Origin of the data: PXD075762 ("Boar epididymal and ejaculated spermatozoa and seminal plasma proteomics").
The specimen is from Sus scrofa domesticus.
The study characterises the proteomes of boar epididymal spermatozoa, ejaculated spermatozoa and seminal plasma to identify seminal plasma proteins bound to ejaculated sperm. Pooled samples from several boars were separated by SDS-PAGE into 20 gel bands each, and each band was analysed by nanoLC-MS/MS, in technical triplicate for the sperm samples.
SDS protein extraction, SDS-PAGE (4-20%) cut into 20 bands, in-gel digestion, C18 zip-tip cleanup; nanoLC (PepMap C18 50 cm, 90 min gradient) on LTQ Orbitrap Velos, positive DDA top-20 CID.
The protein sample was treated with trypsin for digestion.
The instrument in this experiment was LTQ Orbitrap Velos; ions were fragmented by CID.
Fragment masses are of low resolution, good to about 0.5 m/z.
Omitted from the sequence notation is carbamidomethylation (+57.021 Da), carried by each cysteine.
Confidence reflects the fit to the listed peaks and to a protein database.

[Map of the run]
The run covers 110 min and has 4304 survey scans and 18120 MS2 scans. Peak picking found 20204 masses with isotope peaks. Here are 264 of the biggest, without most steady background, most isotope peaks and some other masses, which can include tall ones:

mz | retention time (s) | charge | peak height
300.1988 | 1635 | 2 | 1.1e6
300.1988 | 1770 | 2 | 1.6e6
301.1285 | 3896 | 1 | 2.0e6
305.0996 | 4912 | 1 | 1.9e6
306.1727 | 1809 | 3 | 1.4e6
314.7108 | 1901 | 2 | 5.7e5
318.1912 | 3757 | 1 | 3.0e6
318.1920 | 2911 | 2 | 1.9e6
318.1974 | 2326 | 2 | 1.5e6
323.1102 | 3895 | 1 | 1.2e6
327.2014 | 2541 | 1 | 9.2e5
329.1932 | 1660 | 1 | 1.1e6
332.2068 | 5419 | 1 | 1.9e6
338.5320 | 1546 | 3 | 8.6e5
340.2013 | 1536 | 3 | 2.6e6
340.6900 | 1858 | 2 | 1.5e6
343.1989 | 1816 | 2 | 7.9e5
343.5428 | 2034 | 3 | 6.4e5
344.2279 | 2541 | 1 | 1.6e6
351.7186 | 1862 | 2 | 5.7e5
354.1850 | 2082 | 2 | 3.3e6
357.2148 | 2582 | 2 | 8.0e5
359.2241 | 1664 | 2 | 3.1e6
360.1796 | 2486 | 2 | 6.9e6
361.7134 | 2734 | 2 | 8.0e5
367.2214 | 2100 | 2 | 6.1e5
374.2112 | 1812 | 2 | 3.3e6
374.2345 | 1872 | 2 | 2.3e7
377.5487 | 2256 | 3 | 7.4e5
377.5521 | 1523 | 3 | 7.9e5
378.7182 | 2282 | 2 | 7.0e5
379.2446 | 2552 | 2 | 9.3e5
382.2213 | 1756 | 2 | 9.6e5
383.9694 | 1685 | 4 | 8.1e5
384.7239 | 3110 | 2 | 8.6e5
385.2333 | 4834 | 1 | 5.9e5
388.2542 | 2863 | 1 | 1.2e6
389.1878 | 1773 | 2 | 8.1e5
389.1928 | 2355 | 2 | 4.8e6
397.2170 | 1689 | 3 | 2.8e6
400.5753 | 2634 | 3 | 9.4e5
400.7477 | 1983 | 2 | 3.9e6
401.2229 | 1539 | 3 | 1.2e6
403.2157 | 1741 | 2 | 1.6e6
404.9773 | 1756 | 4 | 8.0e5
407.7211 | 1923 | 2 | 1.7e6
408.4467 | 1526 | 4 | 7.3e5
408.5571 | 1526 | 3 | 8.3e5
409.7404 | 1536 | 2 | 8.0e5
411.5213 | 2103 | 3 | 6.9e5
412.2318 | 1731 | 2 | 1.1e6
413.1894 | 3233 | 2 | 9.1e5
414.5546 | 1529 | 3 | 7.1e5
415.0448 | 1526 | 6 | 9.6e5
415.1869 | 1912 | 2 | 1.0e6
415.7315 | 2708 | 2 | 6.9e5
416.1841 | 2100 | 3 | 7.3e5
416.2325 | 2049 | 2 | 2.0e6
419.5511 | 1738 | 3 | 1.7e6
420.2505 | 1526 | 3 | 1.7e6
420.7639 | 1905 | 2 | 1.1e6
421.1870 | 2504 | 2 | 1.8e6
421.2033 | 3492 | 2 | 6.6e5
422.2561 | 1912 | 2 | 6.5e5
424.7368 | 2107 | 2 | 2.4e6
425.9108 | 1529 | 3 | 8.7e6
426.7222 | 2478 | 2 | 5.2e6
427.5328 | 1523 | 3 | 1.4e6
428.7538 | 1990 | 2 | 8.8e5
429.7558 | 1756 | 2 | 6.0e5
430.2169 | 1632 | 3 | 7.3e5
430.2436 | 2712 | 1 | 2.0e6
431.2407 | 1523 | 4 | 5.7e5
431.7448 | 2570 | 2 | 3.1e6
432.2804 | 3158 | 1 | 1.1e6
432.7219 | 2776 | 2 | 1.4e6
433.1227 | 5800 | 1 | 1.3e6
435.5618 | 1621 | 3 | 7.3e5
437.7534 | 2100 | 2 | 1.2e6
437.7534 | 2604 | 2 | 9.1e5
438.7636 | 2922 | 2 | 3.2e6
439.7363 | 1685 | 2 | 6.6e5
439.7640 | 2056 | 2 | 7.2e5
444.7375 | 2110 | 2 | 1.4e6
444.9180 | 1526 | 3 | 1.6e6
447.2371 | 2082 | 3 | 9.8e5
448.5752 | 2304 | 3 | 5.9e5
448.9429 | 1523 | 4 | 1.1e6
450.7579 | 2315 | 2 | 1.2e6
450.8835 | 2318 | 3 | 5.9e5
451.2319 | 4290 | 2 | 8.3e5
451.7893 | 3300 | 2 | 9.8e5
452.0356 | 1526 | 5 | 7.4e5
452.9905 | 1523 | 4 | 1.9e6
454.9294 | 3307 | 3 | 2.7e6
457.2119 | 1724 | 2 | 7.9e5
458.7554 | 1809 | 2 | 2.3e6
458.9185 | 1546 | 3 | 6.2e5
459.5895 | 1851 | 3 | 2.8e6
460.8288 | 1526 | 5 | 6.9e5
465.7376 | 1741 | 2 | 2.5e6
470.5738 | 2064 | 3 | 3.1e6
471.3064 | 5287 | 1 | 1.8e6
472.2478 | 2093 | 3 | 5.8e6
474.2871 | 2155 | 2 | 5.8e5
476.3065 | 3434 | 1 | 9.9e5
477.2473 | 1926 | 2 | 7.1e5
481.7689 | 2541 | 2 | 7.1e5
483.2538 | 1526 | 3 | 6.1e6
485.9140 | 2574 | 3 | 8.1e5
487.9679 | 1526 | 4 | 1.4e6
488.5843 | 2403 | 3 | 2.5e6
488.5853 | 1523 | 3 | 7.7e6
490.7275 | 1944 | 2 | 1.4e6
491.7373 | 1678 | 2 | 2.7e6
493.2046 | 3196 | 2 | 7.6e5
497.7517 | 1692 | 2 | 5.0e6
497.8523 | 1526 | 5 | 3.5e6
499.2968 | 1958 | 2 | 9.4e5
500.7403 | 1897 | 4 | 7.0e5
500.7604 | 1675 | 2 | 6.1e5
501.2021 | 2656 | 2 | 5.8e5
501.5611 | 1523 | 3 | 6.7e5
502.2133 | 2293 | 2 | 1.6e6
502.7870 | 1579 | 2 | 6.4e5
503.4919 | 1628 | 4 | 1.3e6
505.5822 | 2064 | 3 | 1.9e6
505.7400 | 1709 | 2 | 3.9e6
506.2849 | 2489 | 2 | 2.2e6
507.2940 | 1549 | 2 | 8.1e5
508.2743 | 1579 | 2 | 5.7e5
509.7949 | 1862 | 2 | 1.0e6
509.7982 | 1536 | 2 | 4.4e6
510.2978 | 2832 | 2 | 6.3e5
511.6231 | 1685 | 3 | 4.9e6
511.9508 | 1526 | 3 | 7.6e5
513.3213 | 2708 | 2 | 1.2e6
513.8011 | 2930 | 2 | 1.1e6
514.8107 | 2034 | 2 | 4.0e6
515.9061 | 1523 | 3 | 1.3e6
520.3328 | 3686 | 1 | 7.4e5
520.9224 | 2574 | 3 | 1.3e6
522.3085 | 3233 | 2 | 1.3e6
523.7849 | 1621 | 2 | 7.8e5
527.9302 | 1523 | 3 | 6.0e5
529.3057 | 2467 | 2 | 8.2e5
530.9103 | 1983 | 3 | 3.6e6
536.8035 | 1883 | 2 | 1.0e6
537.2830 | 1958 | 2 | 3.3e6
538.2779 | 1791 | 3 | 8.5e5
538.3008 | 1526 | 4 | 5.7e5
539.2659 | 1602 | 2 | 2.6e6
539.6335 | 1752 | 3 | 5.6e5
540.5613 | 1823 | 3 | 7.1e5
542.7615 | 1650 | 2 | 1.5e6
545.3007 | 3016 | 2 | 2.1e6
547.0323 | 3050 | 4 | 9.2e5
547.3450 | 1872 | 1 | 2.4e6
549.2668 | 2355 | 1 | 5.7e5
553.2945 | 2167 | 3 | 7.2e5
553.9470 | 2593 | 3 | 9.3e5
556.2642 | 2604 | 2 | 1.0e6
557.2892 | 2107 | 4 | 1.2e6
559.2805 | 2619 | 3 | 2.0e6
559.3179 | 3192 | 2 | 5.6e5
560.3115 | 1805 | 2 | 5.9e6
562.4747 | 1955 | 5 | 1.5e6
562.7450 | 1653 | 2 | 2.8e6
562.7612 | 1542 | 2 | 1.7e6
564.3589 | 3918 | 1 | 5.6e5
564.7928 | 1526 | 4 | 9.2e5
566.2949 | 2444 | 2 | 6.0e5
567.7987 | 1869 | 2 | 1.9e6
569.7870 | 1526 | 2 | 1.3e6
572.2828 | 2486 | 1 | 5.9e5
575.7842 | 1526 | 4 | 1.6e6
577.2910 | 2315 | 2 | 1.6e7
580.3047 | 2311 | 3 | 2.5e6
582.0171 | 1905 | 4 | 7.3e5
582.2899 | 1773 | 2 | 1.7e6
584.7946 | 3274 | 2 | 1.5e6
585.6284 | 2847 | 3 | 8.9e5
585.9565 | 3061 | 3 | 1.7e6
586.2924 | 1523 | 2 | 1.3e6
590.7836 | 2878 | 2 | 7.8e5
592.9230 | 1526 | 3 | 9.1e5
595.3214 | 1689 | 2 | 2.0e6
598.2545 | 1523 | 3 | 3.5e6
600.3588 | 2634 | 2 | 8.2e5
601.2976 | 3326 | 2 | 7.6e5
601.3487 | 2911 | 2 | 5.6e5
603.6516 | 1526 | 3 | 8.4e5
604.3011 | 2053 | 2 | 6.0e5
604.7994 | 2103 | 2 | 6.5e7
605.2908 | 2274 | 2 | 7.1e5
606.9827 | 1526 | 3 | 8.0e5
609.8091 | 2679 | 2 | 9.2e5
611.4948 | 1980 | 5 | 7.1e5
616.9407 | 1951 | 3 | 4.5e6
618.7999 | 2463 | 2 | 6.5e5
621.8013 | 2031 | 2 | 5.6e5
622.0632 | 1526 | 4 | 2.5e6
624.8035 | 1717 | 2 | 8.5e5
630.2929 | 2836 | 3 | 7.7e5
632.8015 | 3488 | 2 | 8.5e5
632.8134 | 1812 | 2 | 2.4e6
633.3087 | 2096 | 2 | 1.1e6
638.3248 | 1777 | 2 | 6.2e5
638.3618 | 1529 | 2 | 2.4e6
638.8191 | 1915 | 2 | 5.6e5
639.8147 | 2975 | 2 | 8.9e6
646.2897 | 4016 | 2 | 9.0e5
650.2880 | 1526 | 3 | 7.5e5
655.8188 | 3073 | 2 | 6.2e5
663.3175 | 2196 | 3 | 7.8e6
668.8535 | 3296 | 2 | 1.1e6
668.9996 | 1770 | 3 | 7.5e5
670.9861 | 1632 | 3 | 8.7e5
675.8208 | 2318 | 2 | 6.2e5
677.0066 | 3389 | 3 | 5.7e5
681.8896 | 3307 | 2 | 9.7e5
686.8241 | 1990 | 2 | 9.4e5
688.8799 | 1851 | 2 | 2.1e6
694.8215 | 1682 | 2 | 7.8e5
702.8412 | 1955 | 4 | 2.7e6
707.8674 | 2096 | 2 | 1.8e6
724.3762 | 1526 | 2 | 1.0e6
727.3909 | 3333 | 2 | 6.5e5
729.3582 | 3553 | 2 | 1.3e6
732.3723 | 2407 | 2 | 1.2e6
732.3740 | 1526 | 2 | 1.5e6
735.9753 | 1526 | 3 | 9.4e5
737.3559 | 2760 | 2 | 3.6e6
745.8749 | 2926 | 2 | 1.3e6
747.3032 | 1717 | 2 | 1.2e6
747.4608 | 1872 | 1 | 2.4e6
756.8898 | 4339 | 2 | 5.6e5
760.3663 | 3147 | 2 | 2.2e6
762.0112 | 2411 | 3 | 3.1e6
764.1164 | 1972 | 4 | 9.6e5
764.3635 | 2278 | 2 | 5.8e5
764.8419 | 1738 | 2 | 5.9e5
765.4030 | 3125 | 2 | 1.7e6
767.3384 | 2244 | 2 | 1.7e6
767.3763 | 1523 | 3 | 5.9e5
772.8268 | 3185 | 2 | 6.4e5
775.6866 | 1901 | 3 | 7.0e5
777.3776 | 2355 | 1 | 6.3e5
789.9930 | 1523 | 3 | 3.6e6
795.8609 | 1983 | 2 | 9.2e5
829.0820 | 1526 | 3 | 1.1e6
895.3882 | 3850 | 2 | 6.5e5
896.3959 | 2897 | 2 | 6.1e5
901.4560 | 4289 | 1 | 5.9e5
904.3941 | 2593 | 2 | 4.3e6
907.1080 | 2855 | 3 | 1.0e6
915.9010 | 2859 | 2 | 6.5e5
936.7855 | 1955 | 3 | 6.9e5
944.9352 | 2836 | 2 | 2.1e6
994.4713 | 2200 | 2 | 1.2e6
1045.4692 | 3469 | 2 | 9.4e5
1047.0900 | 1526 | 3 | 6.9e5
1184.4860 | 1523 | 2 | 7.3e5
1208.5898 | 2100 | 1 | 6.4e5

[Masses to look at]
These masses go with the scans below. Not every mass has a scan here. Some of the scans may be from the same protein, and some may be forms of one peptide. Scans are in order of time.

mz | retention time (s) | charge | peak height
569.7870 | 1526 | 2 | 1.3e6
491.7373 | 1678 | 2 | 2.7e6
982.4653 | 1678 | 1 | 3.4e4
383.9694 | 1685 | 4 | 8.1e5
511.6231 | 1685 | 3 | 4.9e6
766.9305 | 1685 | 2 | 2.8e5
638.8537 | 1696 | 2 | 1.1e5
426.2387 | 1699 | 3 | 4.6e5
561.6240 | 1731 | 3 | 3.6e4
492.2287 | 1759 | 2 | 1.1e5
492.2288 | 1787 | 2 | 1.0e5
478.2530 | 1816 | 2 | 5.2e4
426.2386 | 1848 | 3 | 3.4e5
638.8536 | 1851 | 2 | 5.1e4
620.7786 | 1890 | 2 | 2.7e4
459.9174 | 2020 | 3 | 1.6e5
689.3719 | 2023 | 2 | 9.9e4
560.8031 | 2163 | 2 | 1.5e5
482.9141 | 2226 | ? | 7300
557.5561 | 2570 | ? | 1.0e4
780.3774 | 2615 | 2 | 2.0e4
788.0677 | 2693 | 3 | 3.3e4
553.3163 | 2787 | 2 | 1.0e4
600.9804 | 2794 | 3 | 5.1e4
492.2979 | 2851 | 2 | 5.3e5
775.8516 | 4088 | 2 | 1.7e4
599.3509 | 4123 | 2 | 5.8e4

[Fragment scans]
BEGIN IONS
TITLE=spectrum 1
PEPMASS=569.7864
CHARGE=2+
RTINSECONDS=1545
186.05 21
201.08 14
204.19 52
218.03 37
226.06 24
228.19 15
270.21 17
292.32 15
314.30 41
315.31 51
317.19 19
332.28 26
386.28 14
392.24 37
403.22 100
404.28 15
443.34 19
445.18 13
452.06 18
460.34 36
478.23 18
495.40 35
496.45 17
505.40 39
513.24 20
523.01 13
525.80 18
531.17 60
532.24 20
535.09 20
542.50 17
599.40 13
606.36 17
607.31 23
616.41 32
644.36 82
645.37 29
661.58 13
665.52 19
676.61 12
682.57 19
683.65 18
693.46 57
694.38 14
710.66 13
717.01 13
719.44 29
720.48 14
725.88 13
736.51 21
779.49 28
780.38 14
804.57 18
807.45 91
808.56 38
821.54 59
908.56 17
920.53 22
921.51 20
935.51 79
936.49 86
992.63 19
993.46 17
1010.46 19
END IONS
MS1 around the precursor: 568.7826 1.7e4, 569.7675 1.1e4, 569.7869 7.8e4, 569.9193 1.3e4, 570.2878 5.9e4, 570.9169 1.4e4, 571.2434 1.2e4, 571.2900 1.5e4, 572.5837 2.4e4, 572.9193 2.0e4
Hits:
1. RMDQLYQGK (very strong, 99%)
Protein: Izumo sperm-egg fusion protein 4 (A0A4X1VNQ0)
Assigned peaks: 204.19 = y2, 270.21 = b2-H2O, 314.30 = y3-H2O, 332.28 = y3, 386.28 = b3-NH3, 403.22 = b3, 404.28 = b3 isotope, 478.23 = y4-NH3, 495.40 = y4, 513.24 = b4-H2O, 531.17 = b4, 532.24 = b4 isotope, 644.36 = b5, 645.37 = b5 isotope, 719.44 = y6-NH3, 720.48 = y6-NH3 isotope, 736.51 = y6, 779.49 = a6, 807.45 = b6, 808.56 = b6 isotope, 935.51 = b7, 992.63 = b8

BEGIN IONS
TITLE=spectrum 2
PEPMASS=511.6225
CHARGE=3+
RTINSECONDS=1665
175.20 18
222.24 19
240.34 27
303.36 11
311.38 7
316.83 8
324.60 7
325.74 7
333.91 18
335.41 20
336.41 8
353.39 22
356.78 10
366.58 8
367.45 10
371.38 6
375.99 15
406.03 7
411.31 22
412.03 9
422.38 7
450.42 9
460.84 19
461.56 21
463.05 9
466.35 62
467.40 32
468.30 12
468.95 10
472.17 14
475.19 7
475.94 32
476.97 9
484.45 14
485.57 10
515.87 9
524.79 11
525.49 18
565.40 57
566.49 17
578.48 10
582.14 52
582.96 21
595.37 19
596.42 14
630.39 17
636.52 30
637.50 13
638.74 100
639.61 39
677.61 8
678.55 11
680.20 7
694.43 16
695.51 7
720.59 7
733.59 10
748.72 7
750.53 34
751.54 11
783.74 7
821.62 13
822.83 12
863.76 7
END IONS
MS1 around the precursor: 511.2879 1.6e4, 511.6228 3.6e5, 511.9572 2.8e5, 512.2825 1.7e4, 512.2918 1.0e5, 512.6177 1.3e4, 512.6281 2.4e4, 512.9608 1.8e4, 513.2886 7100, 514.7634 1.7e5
Hits:
1. EKLNQVANAVYKR (very strong, 99%)
Protein: Izumo sperm-egg fusion protein 4 (A0A4X1VNQ0)
Assigned peaks: 175.20 = y1, 303.36 = y2, 356.78 = b6++, 371.38 = b3, 375.99 = y6++, 411.31 = y7++, 460.84 = y8++, 466.35 = y3, 475.94 = b9-H2O++, 524.79 = y9++, 565.40 = y4, 566.49 = y4 isotope, 582.14 = y10++, 595.37 = b5-H2O, 636.52 = y5, 637.50 = y5 isotope, 638.74 = y11++, 680.20 = b12++, 750.53 = y6, 751.54 = y6 isotope, 821.62 = y7

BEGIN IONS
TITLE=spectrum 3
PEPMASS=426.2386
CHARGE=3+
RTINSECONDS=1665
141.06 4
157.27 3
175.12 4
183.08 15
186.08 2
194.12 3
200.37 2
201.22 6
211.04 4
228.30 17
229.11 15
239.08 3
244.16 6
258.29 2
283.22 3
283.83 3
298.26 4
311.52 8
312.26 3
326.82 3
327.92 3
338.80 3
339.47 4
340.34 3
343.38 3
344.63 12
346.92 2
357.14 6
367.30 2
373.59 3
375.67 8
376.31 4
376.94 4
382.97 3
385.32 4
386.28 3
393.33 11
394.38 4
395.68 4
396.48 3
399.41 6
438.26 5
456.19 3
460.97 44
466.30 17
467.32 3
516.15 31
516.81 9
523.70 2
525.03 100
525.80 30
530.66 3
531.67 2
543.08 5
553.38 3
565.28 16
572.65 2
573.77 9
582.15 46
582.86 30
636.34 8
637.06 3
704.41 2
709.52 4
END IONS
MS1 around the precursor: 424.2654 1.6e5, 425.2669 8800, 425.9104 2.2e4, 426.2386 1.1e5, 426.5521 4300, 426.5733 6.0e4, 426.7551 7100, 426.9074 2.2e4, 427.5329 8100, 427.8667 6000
Compared with scan 2, this peptide measures about 256.15 Da lighter. The peaks in common include that scan's y1, y3, y4, y5, y6++, y8++, y9++ and y10++.
Hits:
1. LN[Deamidated]QVANAVYKR (weak, 55%)
2. LNQ[Deamidated]VANAVYKR (weak, 40%)
Positional isomers that this scan does not fully resolve.
Protein: Izumo sperm-egg fusion protein 4 (A0A4X1VNQ0)
Assigned peaks (first sequence): 175.12 = y1, 211.04 = b2-H2O, 357.14 = b3, 375.67 = y6++, 456.19 = b4, 460.97 = y8++, 466.30 = y3, 467.32 = y3 isotope, 525.03 = y9++, 565.28 = y4, 573.77 = y10-NH3++ or y10-H2O++, 582.15 = y10++, 636.34 = y5

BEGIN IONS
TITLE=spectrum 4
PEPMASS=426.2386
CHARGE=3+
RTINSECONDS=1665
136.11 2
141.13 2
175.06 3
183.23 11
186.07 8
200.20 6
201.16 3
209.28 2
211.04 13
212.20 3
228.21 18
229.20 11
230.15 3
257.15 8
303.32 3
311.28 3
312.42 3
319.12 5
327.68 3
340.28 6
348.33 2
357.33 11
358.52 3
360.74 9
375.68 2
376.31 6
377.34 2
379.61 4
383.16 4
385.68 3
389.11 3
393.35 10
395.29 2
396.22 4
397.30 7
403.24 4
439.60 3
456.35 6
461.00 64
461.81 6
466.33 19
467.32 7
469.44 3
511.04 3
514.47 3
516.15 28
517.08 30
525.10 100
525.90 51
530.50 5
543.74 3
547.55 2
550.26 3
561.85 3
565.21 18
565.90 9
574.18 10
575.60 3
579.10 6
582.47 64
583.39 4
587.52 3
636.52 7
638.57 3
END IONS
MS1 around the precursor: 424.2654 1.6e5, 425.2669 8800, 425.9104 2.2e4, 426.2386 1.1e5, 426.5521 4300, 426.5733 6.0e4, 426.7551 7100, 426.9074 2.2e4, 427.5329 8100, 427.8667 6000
Compared with scan 2, this peptide measures about 256.15 Da lighter. Recurring here: that scan's y2, y3, y4, y5, y8++, y9++ and y10++.
Hits:
1. LNQ[Deamidated]VANAVYKR (moderate, 80%)
2. LN[Deamidated]QVANAVYKR (very weak, 15%)
Positional isomers that this scan does not fully resolve.
Protein: Izumo sperm-egg fusion protein 4 (A0A4X1VNQ0)
Assigned peaks (first sequence): 136.11 = imm. Y, 211.04 = b2-NH3, 228.21 = b2, 303.32 = y2, 357.33 = b3, 358.52 = b3 isotope, 456.35 = b4, 461.00 = y8++, 466.33 = y3, 467.32 = y3 isotope, 525.10 = y9++, 565.21 = y4, 582.47 = y10++, 636.52 = y5

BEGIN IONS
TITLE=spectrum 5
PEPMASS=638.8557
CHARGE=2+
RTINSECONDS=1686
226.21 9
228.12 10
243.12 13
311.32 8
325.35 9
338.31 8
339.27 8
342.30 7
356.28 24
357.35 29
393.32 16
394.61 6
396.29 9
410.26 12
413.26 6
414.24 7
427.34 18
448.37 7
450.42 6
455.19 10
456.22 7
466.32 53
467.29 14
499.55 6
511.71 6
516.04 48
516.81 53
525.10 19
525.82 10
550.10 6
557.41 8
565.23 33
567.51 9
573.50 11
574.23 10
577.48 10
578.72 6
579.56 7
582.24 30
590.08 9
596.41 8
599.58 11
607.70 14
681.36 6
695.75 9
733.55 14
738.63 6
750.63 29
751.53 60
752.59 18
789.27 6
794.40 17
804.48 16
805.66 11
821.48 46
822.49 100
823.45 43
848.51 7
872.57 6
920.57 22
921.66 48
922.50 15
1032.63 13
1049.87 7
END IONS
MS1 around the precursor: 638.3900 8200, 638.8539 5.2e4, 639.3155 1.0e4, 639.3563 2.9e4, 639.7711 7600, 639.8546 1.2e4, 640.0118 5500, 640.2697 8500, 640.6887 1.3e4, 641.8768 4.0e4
Compared with scan 2, the neutral mass is about 256.15 Da lighter. The peaks in common include that scan's y3, y4 and y10++.
Hits:
1. LNQVAN[Deamidated]AVYKR (moderate, 80%)
2. LNQ[Deamidated]VANAVYKR (very weak, 10%)
3. something unlisted (very weak, 10%)
Positional isomers that this scan does not fully resolve.
Protein: Izumo sperm-egg fusion protein 4 (A0A4X1VNQ0)
Assigned peaks (first sequence): 228.12 = b2, 338.31 = b3-H2O, 339.27 = b3-NH3, 356.28 = b3, 427.34 = a4, 448.37 = y3-H2O, 455.19 = b4, 466.32 = y3, 467.29 = y3 isotope, 565.23 = y4, 582.24 = y10++, 751.53 = y6, 752.59 = y6 isotope, 794.40 = b8-NH3, 804.48 = y7-H2O, 805.66 = y7-H2O isotope, 822.49 = y7, 823.45 = y7 isotope, 921.66 = y8, 922.50 = y8 isotope, 1032.63 = y9-NH3

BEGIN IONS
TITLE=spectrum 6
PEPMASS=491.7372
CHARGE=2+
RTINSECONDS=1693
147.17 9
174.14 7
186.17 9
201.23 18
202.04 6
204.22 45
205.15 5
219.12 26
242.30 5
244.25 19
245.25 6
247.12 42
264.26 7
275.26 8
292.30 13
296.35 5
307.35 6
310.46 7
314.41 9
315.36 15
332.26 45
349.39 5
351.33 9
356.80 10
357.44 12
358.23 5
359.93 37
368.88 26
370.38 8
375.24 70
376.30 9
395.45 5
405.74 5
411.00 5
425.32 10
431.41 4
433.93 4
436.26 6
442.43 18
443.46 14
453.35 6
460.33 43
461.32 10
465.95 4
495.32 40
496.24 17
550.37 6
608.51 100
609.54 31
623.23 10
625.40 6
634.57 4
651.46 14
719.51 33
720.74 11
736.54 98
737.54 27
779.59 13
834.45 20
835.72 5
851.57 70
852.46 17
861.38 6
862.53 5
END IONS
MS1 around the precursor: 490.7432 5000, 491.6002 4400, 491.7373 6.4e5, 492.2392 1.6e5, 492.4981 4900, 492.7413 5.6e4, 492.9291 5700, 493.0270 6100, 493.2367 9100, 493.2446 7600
Against scan 1, the neutral mass is about 156.10 Da lighter. Shared peaks include that scan's y2, y3, y4 and y6. Shifted by that mass: that scan's b3 to 247.12 (b2 here), b4 to 375.24 (b3 here), b6 to 651.46 (b5 here), b7 to 779.59 (b6 here).
Hits:
1. MDQLYQGK (very strong, 99%)
Protein: Izumo sperm-egg fusion protein 4 (A0A4X1VNQ0)
Assigned peaks: 147.17 = y1, 186.17 = y2-H2O, 204.22 = y2, 219.12 = a2, 247.12 = b2, 315.36 = y3-NH3, 332.26 = y3, 368.88 = y6++, 375.24 = b3, 376.30 = b3 isotope, 495.32 = y4, 496.24 = y4 isotope, 608.51 = y5, 609.54 = y5 isotope, 651.46 = b5, 719.51 = y6-NH3, 736.54 = y6, 737.54 = y6 isotope, 779.59 = b6, 851.57 = y7, 852.46 = y7 isotope

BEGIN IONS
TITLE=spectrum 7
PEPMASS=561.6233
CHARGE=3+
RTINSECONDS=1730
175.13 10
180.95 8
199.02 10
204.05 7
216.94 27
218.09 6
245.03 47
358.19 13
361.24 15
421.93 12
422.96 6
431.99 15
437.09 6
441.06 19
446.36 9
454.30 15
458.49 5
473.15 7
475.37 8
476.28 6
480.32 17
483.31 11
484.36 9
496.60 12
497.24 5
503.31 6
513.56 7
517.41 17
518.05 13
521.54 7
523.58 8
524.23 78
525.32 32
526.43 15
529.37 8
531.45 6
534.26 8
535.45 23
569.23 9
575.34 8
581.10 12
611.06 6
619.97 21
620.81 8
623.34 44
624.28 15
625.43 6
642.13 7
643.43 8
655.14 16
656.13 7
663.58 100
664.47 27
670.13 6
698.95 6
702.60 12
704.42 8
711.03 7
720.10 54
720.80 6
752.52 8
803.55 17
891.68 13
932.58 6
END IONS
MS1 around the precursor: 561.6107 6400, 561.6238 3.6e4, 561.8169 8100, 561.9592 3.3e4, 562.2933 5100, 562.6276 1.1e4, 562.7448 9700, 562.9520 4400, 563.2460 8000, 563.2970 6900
Hits:
1. DEISTKEEKVYSVR (very strong, 99%)
Protein: a variant or close relative of Hormone-sensitive lipase (LIPE, Q68J42)
Assigned peaks: 175.13 = y1, 245.03 = b2, 358.19 = b3, 361.24 = y3, 441.06 = y7++, 480.32 = y12+++, 523.58 = y13+++, 524.23 = y4, 525.32 = y4 isotope, 569.23 = y9++, 619.97 = y10++, 623.34 = y5, 624.28 = y5 isotope, 663.58 = y11++, 720.10 = y12++

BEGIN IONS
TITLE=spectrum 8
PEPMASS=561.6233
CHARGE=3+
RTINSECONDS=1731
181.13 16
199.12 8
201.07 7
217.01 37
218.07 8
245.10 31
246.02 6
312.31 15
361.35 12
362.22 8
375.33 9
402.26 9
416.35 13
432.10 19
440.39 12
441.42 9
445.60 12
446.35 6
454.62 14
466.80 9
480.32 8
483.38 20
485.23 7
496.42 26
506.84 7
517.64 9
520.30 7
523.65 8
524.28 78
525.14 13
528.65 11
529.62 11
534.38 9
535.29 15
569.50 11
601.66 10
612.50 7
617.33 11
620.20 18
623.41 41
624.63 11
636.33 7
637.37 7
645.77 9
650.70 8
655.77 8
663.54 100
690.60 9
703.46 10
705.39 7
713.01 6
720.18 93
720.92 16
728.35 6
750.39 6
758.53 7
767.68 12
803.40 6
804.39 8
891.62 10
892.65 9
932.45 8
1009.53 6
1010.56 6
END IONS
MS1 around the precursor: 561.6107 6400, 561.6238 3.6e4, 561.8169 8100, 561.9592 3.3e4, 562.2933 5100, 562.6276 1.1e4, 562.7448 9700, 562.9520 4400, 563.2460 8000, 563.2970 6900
Same precursor as scan 7 and at about the same time. Recurring here: that scan's b2, y3, y4, y5, y9++, y10++, y11++ and y12++.
Hits:
1. DEISTKEEKVYSVR (very strong, 99%)
Protein: a variant or close relative of Hormone-sensitive lipase (LIPE, Q68J42)
Assigned peaks: 181.13 = y3++, 217.01 = a2, 245.10 = b2, 312.31 = y5++, 361.35 = y3, 402.26 = b7++, 466.80 = b8++, 496.42 = y8-H2O++, 524.28 = y4, 525.14 = y4 isotope, 569.50 = y9++, 620.20 = y10++, 623.41 = y5, 663.54 = y11++, 705.39 = b12++, 720.18 = y12++, 803.40 = b7, 932.45 = b8, 1009.53 = y8

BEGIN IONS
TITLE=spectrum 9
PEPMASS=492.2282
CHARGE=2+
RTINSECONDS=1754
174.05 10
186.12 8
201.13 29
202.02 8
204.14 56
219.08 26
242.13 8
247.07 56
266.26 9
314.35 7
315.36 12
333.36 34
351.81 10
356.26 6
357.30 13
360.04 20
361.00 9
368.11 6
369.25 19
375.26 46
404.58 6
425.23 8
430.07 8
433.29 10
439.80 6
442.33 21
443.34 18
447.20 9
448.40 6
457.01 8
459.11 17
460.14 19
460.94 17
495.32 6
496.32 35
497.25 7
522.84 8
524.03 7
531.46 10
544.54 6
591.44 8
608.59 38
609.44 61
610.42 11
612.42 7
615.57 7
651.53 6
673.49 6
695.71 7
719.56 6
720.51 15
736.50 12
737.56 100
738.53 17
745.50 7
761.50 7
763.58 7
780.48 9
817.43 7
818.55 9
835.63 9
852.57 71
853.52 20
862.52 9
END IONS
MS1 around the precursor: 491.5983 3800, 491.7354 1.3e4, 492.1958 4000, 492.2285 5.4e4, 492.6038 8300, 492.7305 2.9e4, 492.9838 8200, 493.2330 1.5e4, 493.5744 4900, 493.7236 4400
Against scan 6, the neutral mass is about 0.98 Da heavier. Recurring here: that scan's b2, b3, b5, y2 and y6++.
Hits:
1. MDQLYQ[Deamidated]GK (very strong, 99%)
Protein: Izumo sperm-egg fusion protein 4 (A0A4X1VNQ0)
Assigned peaks: 204.14 = y2, 219.08 = a2, 247.07 = b2, 315.36 = y3-H2O, 333.36 = y3, 357.30 = b3-H2O, 369.25 = y6++, 375.26 = b3, 496.32 = y4, 497.25 = y4 isotope, 591.44 = y5-H2O, 609.44 = y5, 610.42 = y5 isotope, 651.53 = b5, 719.56 = y6-H2O, 720.51 = y6-NH3, 737.56 = y6, 738.53 = y6 isotope, 780.48 = b6, 852.57 = y7, 853.52 = y7 isotope

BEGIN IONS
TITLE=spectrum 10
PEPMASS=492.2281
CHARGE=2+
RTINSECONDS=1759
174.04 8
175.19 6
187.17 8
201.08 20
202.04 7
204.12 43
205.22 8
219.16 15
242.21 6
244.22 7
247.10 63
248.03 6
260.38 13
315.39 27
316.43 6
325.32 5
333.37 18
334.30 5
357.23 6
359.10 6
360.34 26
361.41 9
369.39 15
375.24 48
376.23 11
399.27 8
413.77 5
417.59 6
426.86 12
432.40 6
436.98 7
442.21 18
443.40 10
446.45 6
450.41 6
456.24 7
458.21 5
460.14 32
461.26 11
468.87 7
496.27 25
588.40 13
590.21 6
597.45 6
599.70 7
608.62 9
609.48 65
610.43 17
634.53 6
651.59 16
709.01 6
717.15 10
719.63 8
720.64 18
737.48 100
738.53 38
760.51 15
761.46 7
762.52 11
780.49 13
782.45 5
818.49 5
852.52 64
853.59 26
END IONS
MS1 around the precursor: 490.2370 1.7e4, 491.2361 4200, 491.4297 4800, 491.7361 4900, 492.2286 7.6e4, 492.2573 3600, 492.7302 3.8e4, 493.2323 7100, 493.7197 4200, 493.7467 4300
Same precursor as scan 9 and at about the same time. Shared peaks include scan 9's b6, y2, y3, y4, y5, y6, y6++ and y7.
Hits:
1. MDQLYQ[Deamidated]GK (very strong, 98%)
Protein: Izumo sperm-egg fusion protein 4 (A0A4X1VNQ0)
Assigned peaks: 187.17 = y2-NH3, 204.12 = y2, 219.16 = a2, 247.10 = b2, 315.39 = y3-H2O, 333.37 = y3, 357.23 = b3-H2O, 369.39 = y6++, 375.24 = b3, 376.23 = b3 isotope, 426.86 = y7++, 496.27 = y4, 609.48 = y5, 610.43 = y5 isotope, 737.48 = y6, 738.53 = y6 isotope, 762.52 = b6-H2O, 780.49 = b6, 852.52 = y7, 853.59 = y7 isotope

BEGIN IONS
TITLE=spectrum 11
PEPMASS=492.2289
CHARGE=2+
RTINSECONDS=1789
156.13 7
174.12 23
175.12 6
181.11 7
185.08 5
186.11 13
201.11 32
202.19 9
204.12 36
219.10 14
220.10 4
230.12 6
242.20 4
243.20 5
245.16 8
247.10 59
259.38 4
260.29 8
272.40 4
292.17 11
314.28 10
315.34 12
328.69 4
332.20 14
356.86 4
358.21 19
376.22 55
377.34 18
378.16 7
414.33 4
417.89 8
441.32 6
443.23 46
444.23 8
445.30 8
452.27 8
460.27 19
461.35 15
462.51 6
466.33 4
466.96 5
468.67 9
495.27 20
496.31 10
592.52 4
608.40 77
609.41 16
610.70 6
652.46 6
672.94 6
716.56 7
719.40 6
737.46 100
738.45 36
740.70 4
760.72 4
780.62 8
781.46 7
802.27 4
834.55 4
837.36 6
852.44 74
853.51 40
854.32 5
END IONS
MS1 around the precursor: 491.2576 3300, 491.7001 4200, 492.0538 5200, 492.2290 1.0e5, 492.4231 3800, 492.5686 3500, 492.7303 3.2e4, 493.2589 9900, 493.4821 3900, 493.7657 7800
Same precursor as scan 9. A modification may sit on another residue here, which would move the fragments between the two sites. Recurring here: that scan's b2, y2, y6 and y7.
Hits:
1. MDQ[Deamidated]LYQGK (very strong, 99%)
Protein: Izumo sperm-egg fusion protein 4 (A0A4X1VNQ0)
Assigned peaks: 186.11 = y2-H2O, 204.12 = y2, 219.10 = a2, 247.10 = b2, 314.28 = y3-H2O, 332.20 = y3, 358.21 = b3-H2O, 376.22 = b3, 377.34 = b3 isotope, 417.89 = y7-H2O++, 495.27 = y4, 608.40 = y5, 609.41 = y5 isotope, 719.40 = y6-H2O, 737.46 = y6, 738.45 = y6 isotope, 837.36 = b7, 852.44 = y7, 853.51 = y7 isotope

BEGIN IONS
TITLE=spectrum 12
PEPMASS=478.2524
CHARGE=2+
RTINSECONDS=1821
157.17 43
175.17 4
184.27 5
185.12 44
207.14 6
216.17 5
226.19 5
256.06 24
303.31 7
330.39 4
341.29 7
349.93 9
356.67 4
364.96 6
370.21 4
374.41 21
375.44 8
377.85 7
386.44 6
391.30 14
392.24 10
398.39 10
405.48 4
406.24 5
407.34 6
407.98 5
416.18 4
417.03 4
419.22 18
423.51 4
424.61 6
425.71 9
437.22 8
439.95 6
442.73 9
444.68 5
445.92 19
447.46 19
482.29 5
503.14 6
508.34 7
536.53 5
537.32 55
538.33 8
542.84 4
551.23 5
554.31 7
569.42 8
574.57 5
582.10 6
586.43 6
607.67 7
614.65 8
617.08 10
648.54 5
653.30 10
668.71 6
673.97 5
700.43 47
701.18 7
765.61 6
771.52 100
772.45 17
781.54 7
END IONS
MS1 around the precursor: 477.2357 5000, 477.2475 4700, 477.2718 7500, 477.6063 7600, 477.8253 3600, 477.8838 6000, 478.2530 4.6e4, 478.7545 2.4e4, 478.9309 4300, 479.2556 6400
Hits:
1. ALAYYAQR (very strong, 99%)
Protein: Hormone-sensitive lipase (LIPE, Q68J42)
Assigned peaks: 157.17 = a2, 175.17 = y1, 185.12 = b2, 256.06 = b3, 303.31 = y2, 374.41 = y3, 419.22 = b4, 442.73 = y7++, 537.32 = y4, 538.33 = y4 isotope, 653.30 = b6, 700.43 = y5, 771.52 = y6, 772.45 = y6 isotope, 781.54 = b7

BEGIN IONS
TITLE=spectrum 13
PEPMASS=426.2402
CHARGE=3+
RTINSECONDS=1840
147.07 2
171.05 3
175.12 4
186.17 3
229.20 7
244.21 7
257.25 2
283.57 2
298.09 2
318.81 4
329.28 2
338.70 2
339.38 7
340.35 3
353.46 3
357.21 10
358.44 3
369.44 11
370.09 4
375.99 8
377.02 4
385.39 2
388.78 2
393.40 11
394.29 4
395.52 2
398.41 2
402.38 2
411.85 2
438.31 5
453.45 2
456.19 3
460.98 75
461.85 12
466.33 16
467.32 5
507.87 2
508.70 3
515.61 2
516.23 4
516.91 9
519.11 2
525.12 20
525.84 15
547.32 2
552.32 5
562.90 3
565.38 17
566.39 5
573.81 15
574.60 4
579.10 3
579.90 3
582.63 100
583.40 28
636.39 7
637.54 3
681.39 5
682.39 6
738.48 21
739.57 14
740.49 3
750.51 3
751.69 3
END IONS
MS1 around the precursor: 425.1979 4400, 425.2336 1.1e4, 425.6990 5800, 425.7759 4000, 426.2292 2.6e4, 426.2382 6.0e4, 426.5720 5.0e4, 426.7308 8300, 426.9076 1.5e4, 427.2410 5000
Against scan 2, the neutral mass is about 256.15 Da lighter. Shared peaks include that scan's y1, y3, y4, y5, y6, y8++, y9++ and y10++.
Hits:
1. LN[Deamidated]QVANAVYKR (strong, 95%)
Protein: Izumo sperm-egg fusion protein 4 (A0A4X1VNQ0)
Assigned peaks: 175.12 = y1, 229.20 = b2, 357.21 = b3, 456.19 = b4, 460.98 = y8++, 466.33 = y3, 467.32 = y3 isotope, 525.12 = y9++, 547.32 = y4-H2O, 565.38 = y4, 566.39 = y4 isotope, 582.63 = y10++, 636.39 = y5, 637.54 = y5 isotope, 750.51 = y6

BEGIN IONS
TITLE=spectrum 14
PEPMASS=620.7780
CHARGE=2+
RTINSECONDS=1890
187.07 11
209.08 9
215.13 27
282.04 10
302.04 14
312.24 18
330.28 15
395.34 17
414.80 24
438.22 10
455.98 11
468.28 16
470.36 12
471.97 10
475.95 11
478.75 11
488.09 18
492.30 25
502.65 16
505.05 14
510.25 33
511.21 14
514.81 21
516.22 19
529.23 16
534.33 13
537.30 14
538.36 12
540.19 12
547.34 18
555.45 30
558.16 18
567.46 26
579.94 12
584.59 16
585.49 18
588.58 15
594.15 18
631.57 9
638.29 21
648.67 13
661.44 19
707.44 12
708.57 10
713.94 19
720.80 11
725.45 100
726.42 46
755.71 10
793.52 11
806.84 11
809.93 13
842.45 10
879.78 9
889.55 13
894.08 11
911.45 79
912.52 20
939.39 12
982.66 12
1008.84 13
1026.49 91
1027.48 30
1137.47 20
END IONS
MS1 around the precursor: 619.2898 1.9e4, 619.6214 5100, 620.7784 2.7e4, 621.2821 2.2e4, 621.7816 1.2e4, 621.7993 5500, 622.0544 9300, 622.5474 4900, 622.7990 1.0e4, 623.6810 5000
Hits:
1. LTDWSQDTM[Oxidation]K (very strong, 99%)
Protein: Izumo sperm-egg fusion protein 4 (A0A4X1VNQ0)
Assigned peaks: 215.13 = b2, 312.24 = b3-H2O, 330.28 = b3, 395.34 = y3, 510.25 = y4, 511.21 = y4 isotope, 516.22 = b4, 638.29 = y5, 725.45 = y6, 726.42 = y6 isotope, 911.45 = y7, 912.52 = y7 isotope, 1026.49 = y8, 1027.48 = y8 isotope

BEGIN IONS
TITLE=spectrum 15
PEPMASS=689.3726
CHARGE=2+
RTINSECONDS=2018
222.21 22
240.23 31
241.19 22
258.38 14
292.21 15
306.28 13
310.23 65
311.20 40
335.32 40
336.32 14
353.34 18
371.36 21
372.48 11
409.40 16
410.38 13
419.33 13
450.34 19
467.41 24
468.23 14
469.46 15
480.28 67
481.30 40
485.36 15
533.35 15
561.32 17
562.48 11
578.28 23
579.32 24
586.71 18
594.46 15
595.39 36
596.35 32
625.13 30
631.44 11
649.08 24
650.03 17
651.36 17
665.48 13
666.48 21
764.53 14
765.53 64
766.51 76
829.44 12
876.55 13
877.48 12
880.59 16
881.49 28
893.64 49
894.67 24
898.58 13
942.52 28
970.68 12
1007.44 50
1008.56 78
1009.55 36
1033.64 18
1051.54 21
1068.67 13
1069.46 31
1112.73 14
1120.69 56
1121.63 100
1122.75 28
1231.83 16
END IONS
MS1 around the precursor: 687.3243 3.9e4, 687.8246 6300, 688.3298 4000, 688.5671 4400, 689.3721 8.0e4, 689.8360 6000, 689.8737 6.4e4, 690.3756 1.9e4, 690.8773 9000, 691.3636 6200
Relative to scan 2, this peptide measures about 155.12 Da lighter. The peaks in common include that scan's b3. Shifted by that mass: scan 2's y6 to 595.39 (y5 here), y7 to 666.48 (y6 here).
Hits:
1. EKLNQVAN[Deamidated]AVYK (strong, 95%)
Protein: Izumo sperm-egg fusion protein 4 (A0A4X1VNQ0)
Assigned peaks: 240.23 = b2-H2O, 292.21 = y2-H2O, 310.23 = y2, 353.34 = b3-H2O, 371.36 = b3, 409.40 = y3, 467.41 = b4-H2O, 480.28 = y4, 485.36 = b4, 595.39 = y5, 625.13 = y11++, 666.48 = y6, 765.53 = y7, 766.51 = b7-NH3, 876.55 = y8-NH3, 880.59 = b8-H2O, 881.49 = b8-NH3, 893.64 = y8, 894.67 = y8 isotope, 898.58 = b8, 1007.44 = y9, 1051.54 = b10-NH3, 1068.67 = b10, 1120.69 = y10, 1231.83 = b11 or y11-NH3

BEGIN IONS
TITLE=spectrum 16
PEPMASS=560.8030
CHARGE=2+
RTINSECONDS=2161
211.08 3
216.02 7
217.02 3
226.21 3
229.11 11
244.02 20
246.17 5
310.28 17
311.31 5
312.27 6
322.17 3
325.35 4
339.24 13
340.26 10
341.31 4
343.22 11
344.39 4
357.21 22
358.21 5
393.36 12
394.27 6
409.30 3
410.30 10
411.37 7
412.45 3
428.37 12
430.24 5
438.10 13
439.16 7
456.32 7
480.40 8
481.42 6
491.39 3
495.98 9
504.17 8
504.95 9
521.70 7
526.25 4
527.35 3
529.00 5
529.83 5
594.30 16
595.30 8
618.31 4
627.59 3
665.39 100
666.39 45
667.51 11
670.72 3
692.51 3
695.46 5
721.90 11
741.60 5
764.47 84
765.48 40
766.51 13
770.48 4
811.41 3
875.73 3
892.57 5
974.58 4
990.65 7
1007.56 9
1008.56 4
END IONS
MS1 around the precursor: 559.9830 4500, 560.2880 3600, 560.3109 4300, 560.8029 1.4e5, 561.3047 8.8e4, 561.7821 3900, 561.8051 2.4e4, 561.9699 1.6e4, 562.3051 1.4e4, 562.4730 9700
Compared with scan 13, this peptide measures about 156.11 Da lighter. The peaks in common include scan 13's b2, b3 and b4. Moved by the same mass: scan 13's y3 to 310.28 (y2 here), y4 to 409.30 (y3 here), y5 to 480.40 (y4 here), y6 to 594.30 (y5 here).
Hits:
1. LN[Deamidated]QVANAVYK (very strong, 98%)
Protein: Izumo sperm-egg fusion protein 4 (A0A4X1VNQ0)
Assigned peaks: 211.08 = b2-H2O, 229.11 = b2, 310.28 = y2, 339.24 = b3-H2O, 357.21 = b3, 358.21 = b3 isotope, 409.30 = y3, 428.37 = a4, 456.32 = b4, 480.40 = y4, 527.35 = b5, 594.30 = y5, 595.30 = y5 isotope, 665.39 = y6, 666.39 = y6 isotope, 695.46 = b7-NH3, 764.47 = y7, 765.48 = y7 isotope, 811.41 = b8, 892.57 = y8, 974.58 = b9, 1007.56 = y9, 1008.56 = y9 isotope

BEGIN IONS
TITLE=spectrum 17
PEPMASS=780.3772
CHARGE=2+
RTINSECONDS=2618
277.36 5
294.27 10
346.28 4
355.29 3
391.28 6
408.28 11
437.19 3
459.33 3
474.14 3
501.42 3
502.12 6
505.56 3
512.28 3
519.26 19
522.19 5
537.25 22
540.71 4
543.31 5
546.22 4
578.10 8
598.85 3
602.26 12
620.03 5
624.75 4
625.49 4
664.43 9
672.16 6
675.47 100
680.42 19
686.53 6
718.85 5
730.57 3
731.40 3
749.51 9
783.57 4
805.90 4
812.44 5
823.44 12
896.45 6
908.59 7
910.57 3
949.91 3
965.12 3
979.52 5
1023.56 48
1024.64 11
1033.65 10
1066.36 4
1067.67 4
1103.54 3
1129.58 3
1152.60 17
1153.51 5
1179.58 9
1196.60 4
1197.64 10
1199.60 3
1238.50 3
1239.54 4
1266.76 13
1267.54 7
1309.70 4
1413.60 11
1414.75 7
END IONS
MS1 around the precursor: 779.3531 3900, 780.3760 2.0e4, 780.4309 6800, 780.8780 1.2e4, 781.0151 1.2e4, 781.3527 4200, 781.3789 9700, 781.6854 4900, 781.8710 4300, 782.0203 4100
Hits:
1. SIYGSRFPDENFK (very strong, 99%)
Protein: Peptidyl-prolyl cis-trans isomerase (PPIF, F1S2E3)
Assigned peaks: 294.27 = y2, 346.28 = b3-H2O, 391.28 = y3-NH3, 408.28 = y3, 519.26 = y4-H2O, 537.25 = y4, 598.85 = y10++, 664.43 = b6, 680.42 = y11++, 731.40 = y6-H2O, 749.51 = y6, 783.57 = a7, 896.45 = y7, 908.59 = b8, 1023.56 = b9, 1024.64 = b9 isotope, 1152.60 = b10, 1153.51 = b10 isotope, 1179.58 = y10-NH3, 1196.60 = y10, 1266.76 = b11, 1413.60 = b12, 1414.75 = b12 isotope

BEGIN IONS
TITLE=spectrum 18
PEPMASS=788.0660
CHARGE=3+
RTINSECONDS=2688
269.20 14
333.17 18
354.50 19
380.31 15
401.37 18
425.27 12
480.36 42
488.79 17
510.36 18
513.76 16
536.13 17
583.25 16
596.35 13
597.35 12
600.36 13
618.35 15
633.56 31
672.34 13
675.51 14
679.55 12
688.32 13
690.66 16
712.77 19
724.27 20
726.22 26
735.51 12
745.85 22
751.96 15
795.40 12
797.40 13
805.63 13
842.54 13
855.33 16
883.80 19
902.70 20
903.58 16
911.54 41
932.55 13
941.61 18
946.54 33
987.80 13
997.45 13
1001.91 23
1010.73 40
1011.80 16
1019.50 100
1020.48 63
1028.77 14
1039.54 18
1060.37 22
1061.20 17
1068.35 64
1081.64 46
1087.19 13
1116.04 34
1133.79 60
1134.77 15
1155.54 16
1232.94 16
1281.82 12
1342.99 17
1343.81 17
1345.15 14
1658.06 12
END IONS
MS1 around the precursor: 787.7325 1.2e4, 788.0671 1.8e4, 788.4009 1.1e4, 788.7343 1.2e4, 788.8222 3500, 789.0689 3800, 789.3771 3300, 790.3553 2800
Hits:
1. LIGDAAKNQVAM[Oxidation]NPQNTVFDAK as its M+1 isotope (moderate, 65%)
2. LIGDAAKNQVAM[Oxidation]N[Deamidated]PQNTVFDAK (very weak, 15%)
3. LIGDAAKNQVAM[Oxidation]NPQN[Deamidated]TVFDAK (very weak, 5%)
Protein: Heat shock 70 kDa protein 1-like (HSPA1L, A5A8V7)
Assigned peaks (first sequence): 333.17 = y3, 480.36 = y4, 510.36 = y9++, 712.77 = y20+++, 726.22 = y13++, 911.54 = b9, 932.55 = b18-H2O++, 941.61 = b18++, 946.54 = y17++, 1010.73 = b10, 1011.80 = b10 isotope, 1019.50 = y9, 1020.48 = y9 isotope, 1039.54 = y19++, 1068.35 = y20++, 1081.64 = b11, 1133.79 = y10, 1134.77 = y10 isotope

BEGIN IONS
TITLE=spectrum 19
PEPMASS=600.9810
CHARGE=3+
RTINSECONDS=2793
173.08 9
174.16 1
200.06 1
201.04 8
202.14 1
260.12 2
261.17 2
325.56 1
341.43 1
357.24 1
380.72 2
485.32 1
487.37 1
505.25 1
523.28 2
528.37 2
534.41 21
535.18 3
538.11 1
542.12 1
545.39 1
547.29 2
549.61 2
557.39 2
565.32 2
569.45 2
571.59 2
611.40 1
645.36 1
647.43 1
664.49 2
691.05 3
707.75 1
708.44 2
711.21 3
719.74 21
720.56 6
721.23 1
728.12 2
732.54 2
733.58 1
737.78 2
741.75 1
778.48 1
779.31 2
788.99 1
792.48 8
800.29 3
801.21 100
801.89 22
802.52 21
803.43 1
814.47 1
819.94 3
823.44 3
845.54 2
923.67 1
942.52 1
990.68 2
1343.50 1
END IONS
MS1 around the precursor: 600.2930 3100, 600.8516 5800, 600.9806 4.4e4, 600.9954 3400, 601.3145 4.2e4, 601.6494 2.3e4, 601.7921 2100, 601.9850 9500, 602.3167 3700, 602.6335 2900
Compared with scan 17, the neutral mass is about 241.18 Da heavier. Shared peaks include that scan's b6. Moved by the same mass, divided by the ion's charge: scan 17's y6 to 990.68 (y8 here), y10++ to 719.74 (y12++ here), y11++ to 801.21 (y13++ here).
Hits:
1. SIYGSRFPDENFKLK (very strong, 99%)
Protein: Peptidyl-prolyl cis-trans isomerase (PPIF, F1S2E3)
Assigned peaks: 173.08 = a2, 201.04 = b2, 534.41 = y13+++, 569.45 = y9++, 664.49 = b6, 691.05 = y11++, 719.74 = y12++, 801.21 = y13++, 990.68 = y8

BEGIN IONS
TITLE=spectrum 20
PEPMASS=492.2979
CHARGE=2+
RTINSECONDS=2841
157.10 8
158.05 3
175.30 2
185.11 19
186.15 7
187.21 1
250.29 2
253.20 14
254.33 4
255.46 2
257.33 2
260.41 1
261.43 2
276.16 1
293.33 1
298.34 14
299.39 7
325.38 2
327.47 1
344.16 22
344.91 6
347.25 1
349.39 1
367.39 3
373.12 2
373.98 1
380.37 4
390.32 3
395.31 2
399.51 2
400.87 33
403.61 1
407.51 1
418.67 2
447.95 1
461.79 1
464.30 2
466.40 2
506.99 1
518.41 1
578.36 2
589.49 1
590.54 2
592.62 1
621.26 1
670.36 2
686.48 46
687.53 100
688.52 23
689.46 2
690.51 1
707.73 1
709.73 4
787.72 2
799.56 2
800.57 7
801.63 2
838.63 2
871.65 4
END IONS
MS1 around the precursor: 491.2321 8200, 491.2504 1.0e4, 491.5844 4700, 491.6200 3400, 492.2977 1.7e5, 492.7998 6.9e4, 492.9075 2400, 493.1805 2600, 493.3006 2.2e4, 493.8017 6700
Hits:
1. LAIPAEITR (very strong, 99%)
Protein: Izumo sperm-egg fusion protein 4 (A0A4X1VNQ0)
Assigned peaks: 157.10 = a2 or y1-H2O, 185.11 = b2, 298.34 = b3, 344.16 = y6++, 367.39 = a4, 686.48 = y6, 799.56 = y7

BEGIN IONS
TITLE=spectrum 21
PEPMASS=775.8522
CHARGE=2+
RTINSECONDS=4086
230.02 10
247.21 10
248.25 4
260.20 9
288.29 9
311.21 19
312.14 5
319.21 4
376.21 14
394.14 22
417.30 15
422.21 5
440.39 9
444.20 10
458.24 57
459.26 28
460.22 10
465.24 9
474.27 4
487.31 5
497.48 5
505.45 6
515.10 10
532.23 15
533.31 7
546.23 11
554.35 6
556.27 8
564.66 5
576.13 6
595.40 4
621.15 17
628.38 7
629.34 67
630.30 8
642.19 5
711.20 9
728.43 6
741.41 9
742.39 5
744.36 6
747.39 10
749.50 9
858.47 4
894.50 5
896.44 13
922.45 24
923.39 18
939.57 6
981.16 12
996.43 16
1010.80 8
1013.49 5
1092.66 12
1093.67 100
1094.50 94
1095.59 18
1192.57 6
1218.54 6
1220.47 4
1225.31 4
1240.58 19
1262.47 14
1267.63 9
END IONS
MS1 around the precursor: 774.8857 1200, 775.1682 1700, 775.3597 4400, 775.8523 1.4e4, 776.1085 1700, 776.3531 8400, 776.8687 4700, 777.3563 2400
Hits:
1. M[Oxidation]YFPGYFPN[Deamidated]ELR (very strong, 98%)
Protein: Izumo sperm-egg fusion protein 4 (A0A4X1VNQ0)
Assigned peaks: 288.29 = y2, 311.21 = b2, 417.30 = y3, 440.39 = b3-H2O, 458.24 = b3, 532.23 = y4, 533.31 = y4 isotope, 621.15 = y10++, 629.34 = y5, 630.30 = y5 isotope, 747.39 = a6, 894.50 = a7, 922.45 = b7, 923.39 = b7 isotope, 939.57 = y7, 996.43 = y8, 1093.67 = y9, 1240.58 = y10

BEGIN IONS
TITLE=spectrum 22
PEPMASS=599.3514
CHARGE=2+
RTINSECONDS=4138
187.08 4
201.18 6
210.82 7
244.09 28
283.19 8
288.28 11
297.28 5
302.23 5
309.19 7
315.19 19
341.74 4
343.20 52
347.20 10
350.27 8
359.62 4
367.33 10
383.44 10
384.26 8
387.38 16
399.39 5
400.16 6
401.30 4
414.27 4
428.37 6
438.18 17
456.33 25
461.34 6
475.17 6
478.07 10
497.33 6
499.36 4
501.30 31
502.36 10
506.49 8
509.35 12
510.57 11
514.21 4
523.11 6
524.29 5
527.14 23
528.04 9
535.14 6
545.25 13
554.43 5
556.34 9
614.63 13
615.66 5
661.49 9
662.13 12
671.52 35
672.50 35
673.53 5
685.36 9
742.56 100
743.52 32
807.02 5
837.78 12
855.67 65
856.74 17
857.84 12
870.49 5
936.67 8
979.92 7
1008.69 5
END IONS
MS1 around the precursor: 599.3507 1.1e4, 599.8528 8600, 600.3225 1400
Hits:
1. DAGVIAGLNVLR (very strong, 99%)
Protein: Heat shock 70 kDa protein 1-like (HSPA1L, A5A8V7) (or a close relative)
Assigned peaks: 187.08 = b2, 244.09 = b3, 288.28 = y2, 315.19 = a4, 343.20 = b4, 387.38 = y3, 456.33 = b5, 478.07 = y9++, 499.36 = a6, 501.30 = y4, 502.36 = y4 isotope, 506.49 = y10++, 509.35 = b6-H2O, 556.34 = a7, 614.63 = y5, 615.66 = y5 isotope, 671.52 = y6, 742.56 = y7, 743.52 = y7 isotope, 855.67 = y8, 856.74 = y8 isotope, 936.67 = y9-H2O

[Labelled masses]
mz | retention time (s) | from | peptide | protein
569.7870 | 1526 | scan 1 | RMDQLYQGK | Izumo sperm-egg fusion protein 4 (A0A4X1VNQ0)
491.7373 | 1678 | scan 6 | MDQLYQGK | Izumo sperm-egg fusion protein 4 (A0A4X1VNQ0)
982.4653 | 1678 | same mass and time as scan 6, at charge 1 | MDQLYQGK | Izumo sperm-egg fusion protein 4 (A0A4X1VNQ0)
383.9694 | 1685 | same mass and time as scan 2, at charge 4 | EKLNQVANAVYKR | Izumo sperm-egg fusion protein 4 (A0A4X1VNQ0)
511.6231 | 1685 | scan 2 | EKLNQVANAVYKR | Izumo sperm-egg fusion protein 4 (A0A4X1VNQ0)
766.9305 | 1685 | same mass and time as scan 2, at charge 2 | EKLNQVANAVYKR | Izumo sperm-egg fusion protein 4 (A0A4X1VNQ0)
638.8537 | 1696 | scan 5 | LNQVAN[Deamidated]AVYKR (site uncertain) | Izumo sperm-egg fusion protein 4 (A0A4X1VNQ0)
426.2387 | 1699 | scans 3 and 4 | LNQ[Deamidated]VANAVYKR (site uncertain) | Izumo sperm-egg fusion protein 4 (A0A4X1VNQ0)
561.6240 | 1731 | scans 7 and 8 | DEISTKEEKVYSVR | a variant or close relative of LIPE
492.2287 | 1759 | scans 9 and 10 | MDQLYQ[Deamidated]GK | Izumo sperm-egg fusion protein 4 (A0A4X1VNQ0)
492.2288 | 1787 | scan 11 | MDQ[Deamidated]LYQGK | Izumo sperm-egg fusion protein 4 (A0A4X1VNQ0)
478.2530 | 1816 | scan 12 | ALAYYAQR | LIPE
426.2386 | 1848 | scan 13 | LN[Deamidated]QVANAVYKR | Izumo sperm-egg fusion protein 4 (A0A4X1VNQ0)
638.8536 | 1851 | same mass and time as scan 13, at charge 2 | LN[Deamidated]QVANAVYKR | Izumo sperm-egg fusion protein 4 (A0A4X1VNQ0)
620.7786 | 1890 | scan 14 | LTDWSQDTM[Oxidation]K | Izumo sperm-egg fusion protein 4 (A0A4X1VNQ0)
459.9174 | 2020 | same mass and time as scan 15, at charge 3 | EKLNQVAN[Deamidated]AVYK | Izumo sperm-egg fusion protein 4 (A0A4X1VNQ0)
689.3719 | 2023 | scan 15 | EKLNQVAN[Deamidated]AVYK | Izumo sperm-egg fusion protein 4 (A0A4X1VNQ0)
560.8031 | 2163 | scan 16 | LN[Deamidated]QVANAVYK | Izumo sperm-egg fusion protein 4 (A0A4X1VNQ0)
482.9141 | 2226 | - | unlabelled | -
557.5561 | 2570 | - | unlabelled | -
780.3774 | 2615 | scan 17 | SIYGSRFPDENFK | PPIF
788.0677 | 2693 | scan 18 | LIGDAAKNQVAM[Oxidation]NPQNTVFDAK as its M+1 isotope (modification uncertain) | HSPA1L
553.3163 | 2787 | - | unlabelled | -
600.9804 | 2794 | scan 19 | SIYGSRFPDENFKLK | PPIF
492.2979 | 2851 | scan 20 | LAIPAEITR | Izumo sperm-egg fusion protein 4 (A0A4X1VNQ0)
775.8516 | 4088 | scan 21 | M[Oxidation]YFPGYFPN[Deamidated]ELR | Izumo sperm-egg fusion protein 4 (A0A4X1VNQ0)
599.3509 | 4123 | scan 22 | DAGVIAGLNVLR | HSPA1L (or a close relative)

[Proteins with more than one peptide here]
- Scans 1, 2, 3, 4, 5, 6, 9, 10, 11, 13, 14, 15, 16, 20 and 21: 9 peptides of Izumo sperm-egg fusion protein 4 (A0A4X1VNQ0). These scans cover residues 176-185 and 189-230 of its 342 residues.
- Scans 7, 8 and 12: 2 peptides of Hormone-sensitive lipase (LIPE, Q68J42) or of its close relatives.
- Scans 17 and 19: 2 peptides of Peptidyl-prolyl cis-trans isomerase (PPIF, F1S2E3). These scans cover residues 149-163 of its 237 residues.
- Scans 18 and 22: 2 peptides of Heat shock 70 kDa protein 1-like (HSPA1L, A5A8V7). These scans cover residues 52-73 and 162-173 of its 641 residues. 1 of the peptides could also come from a close relative.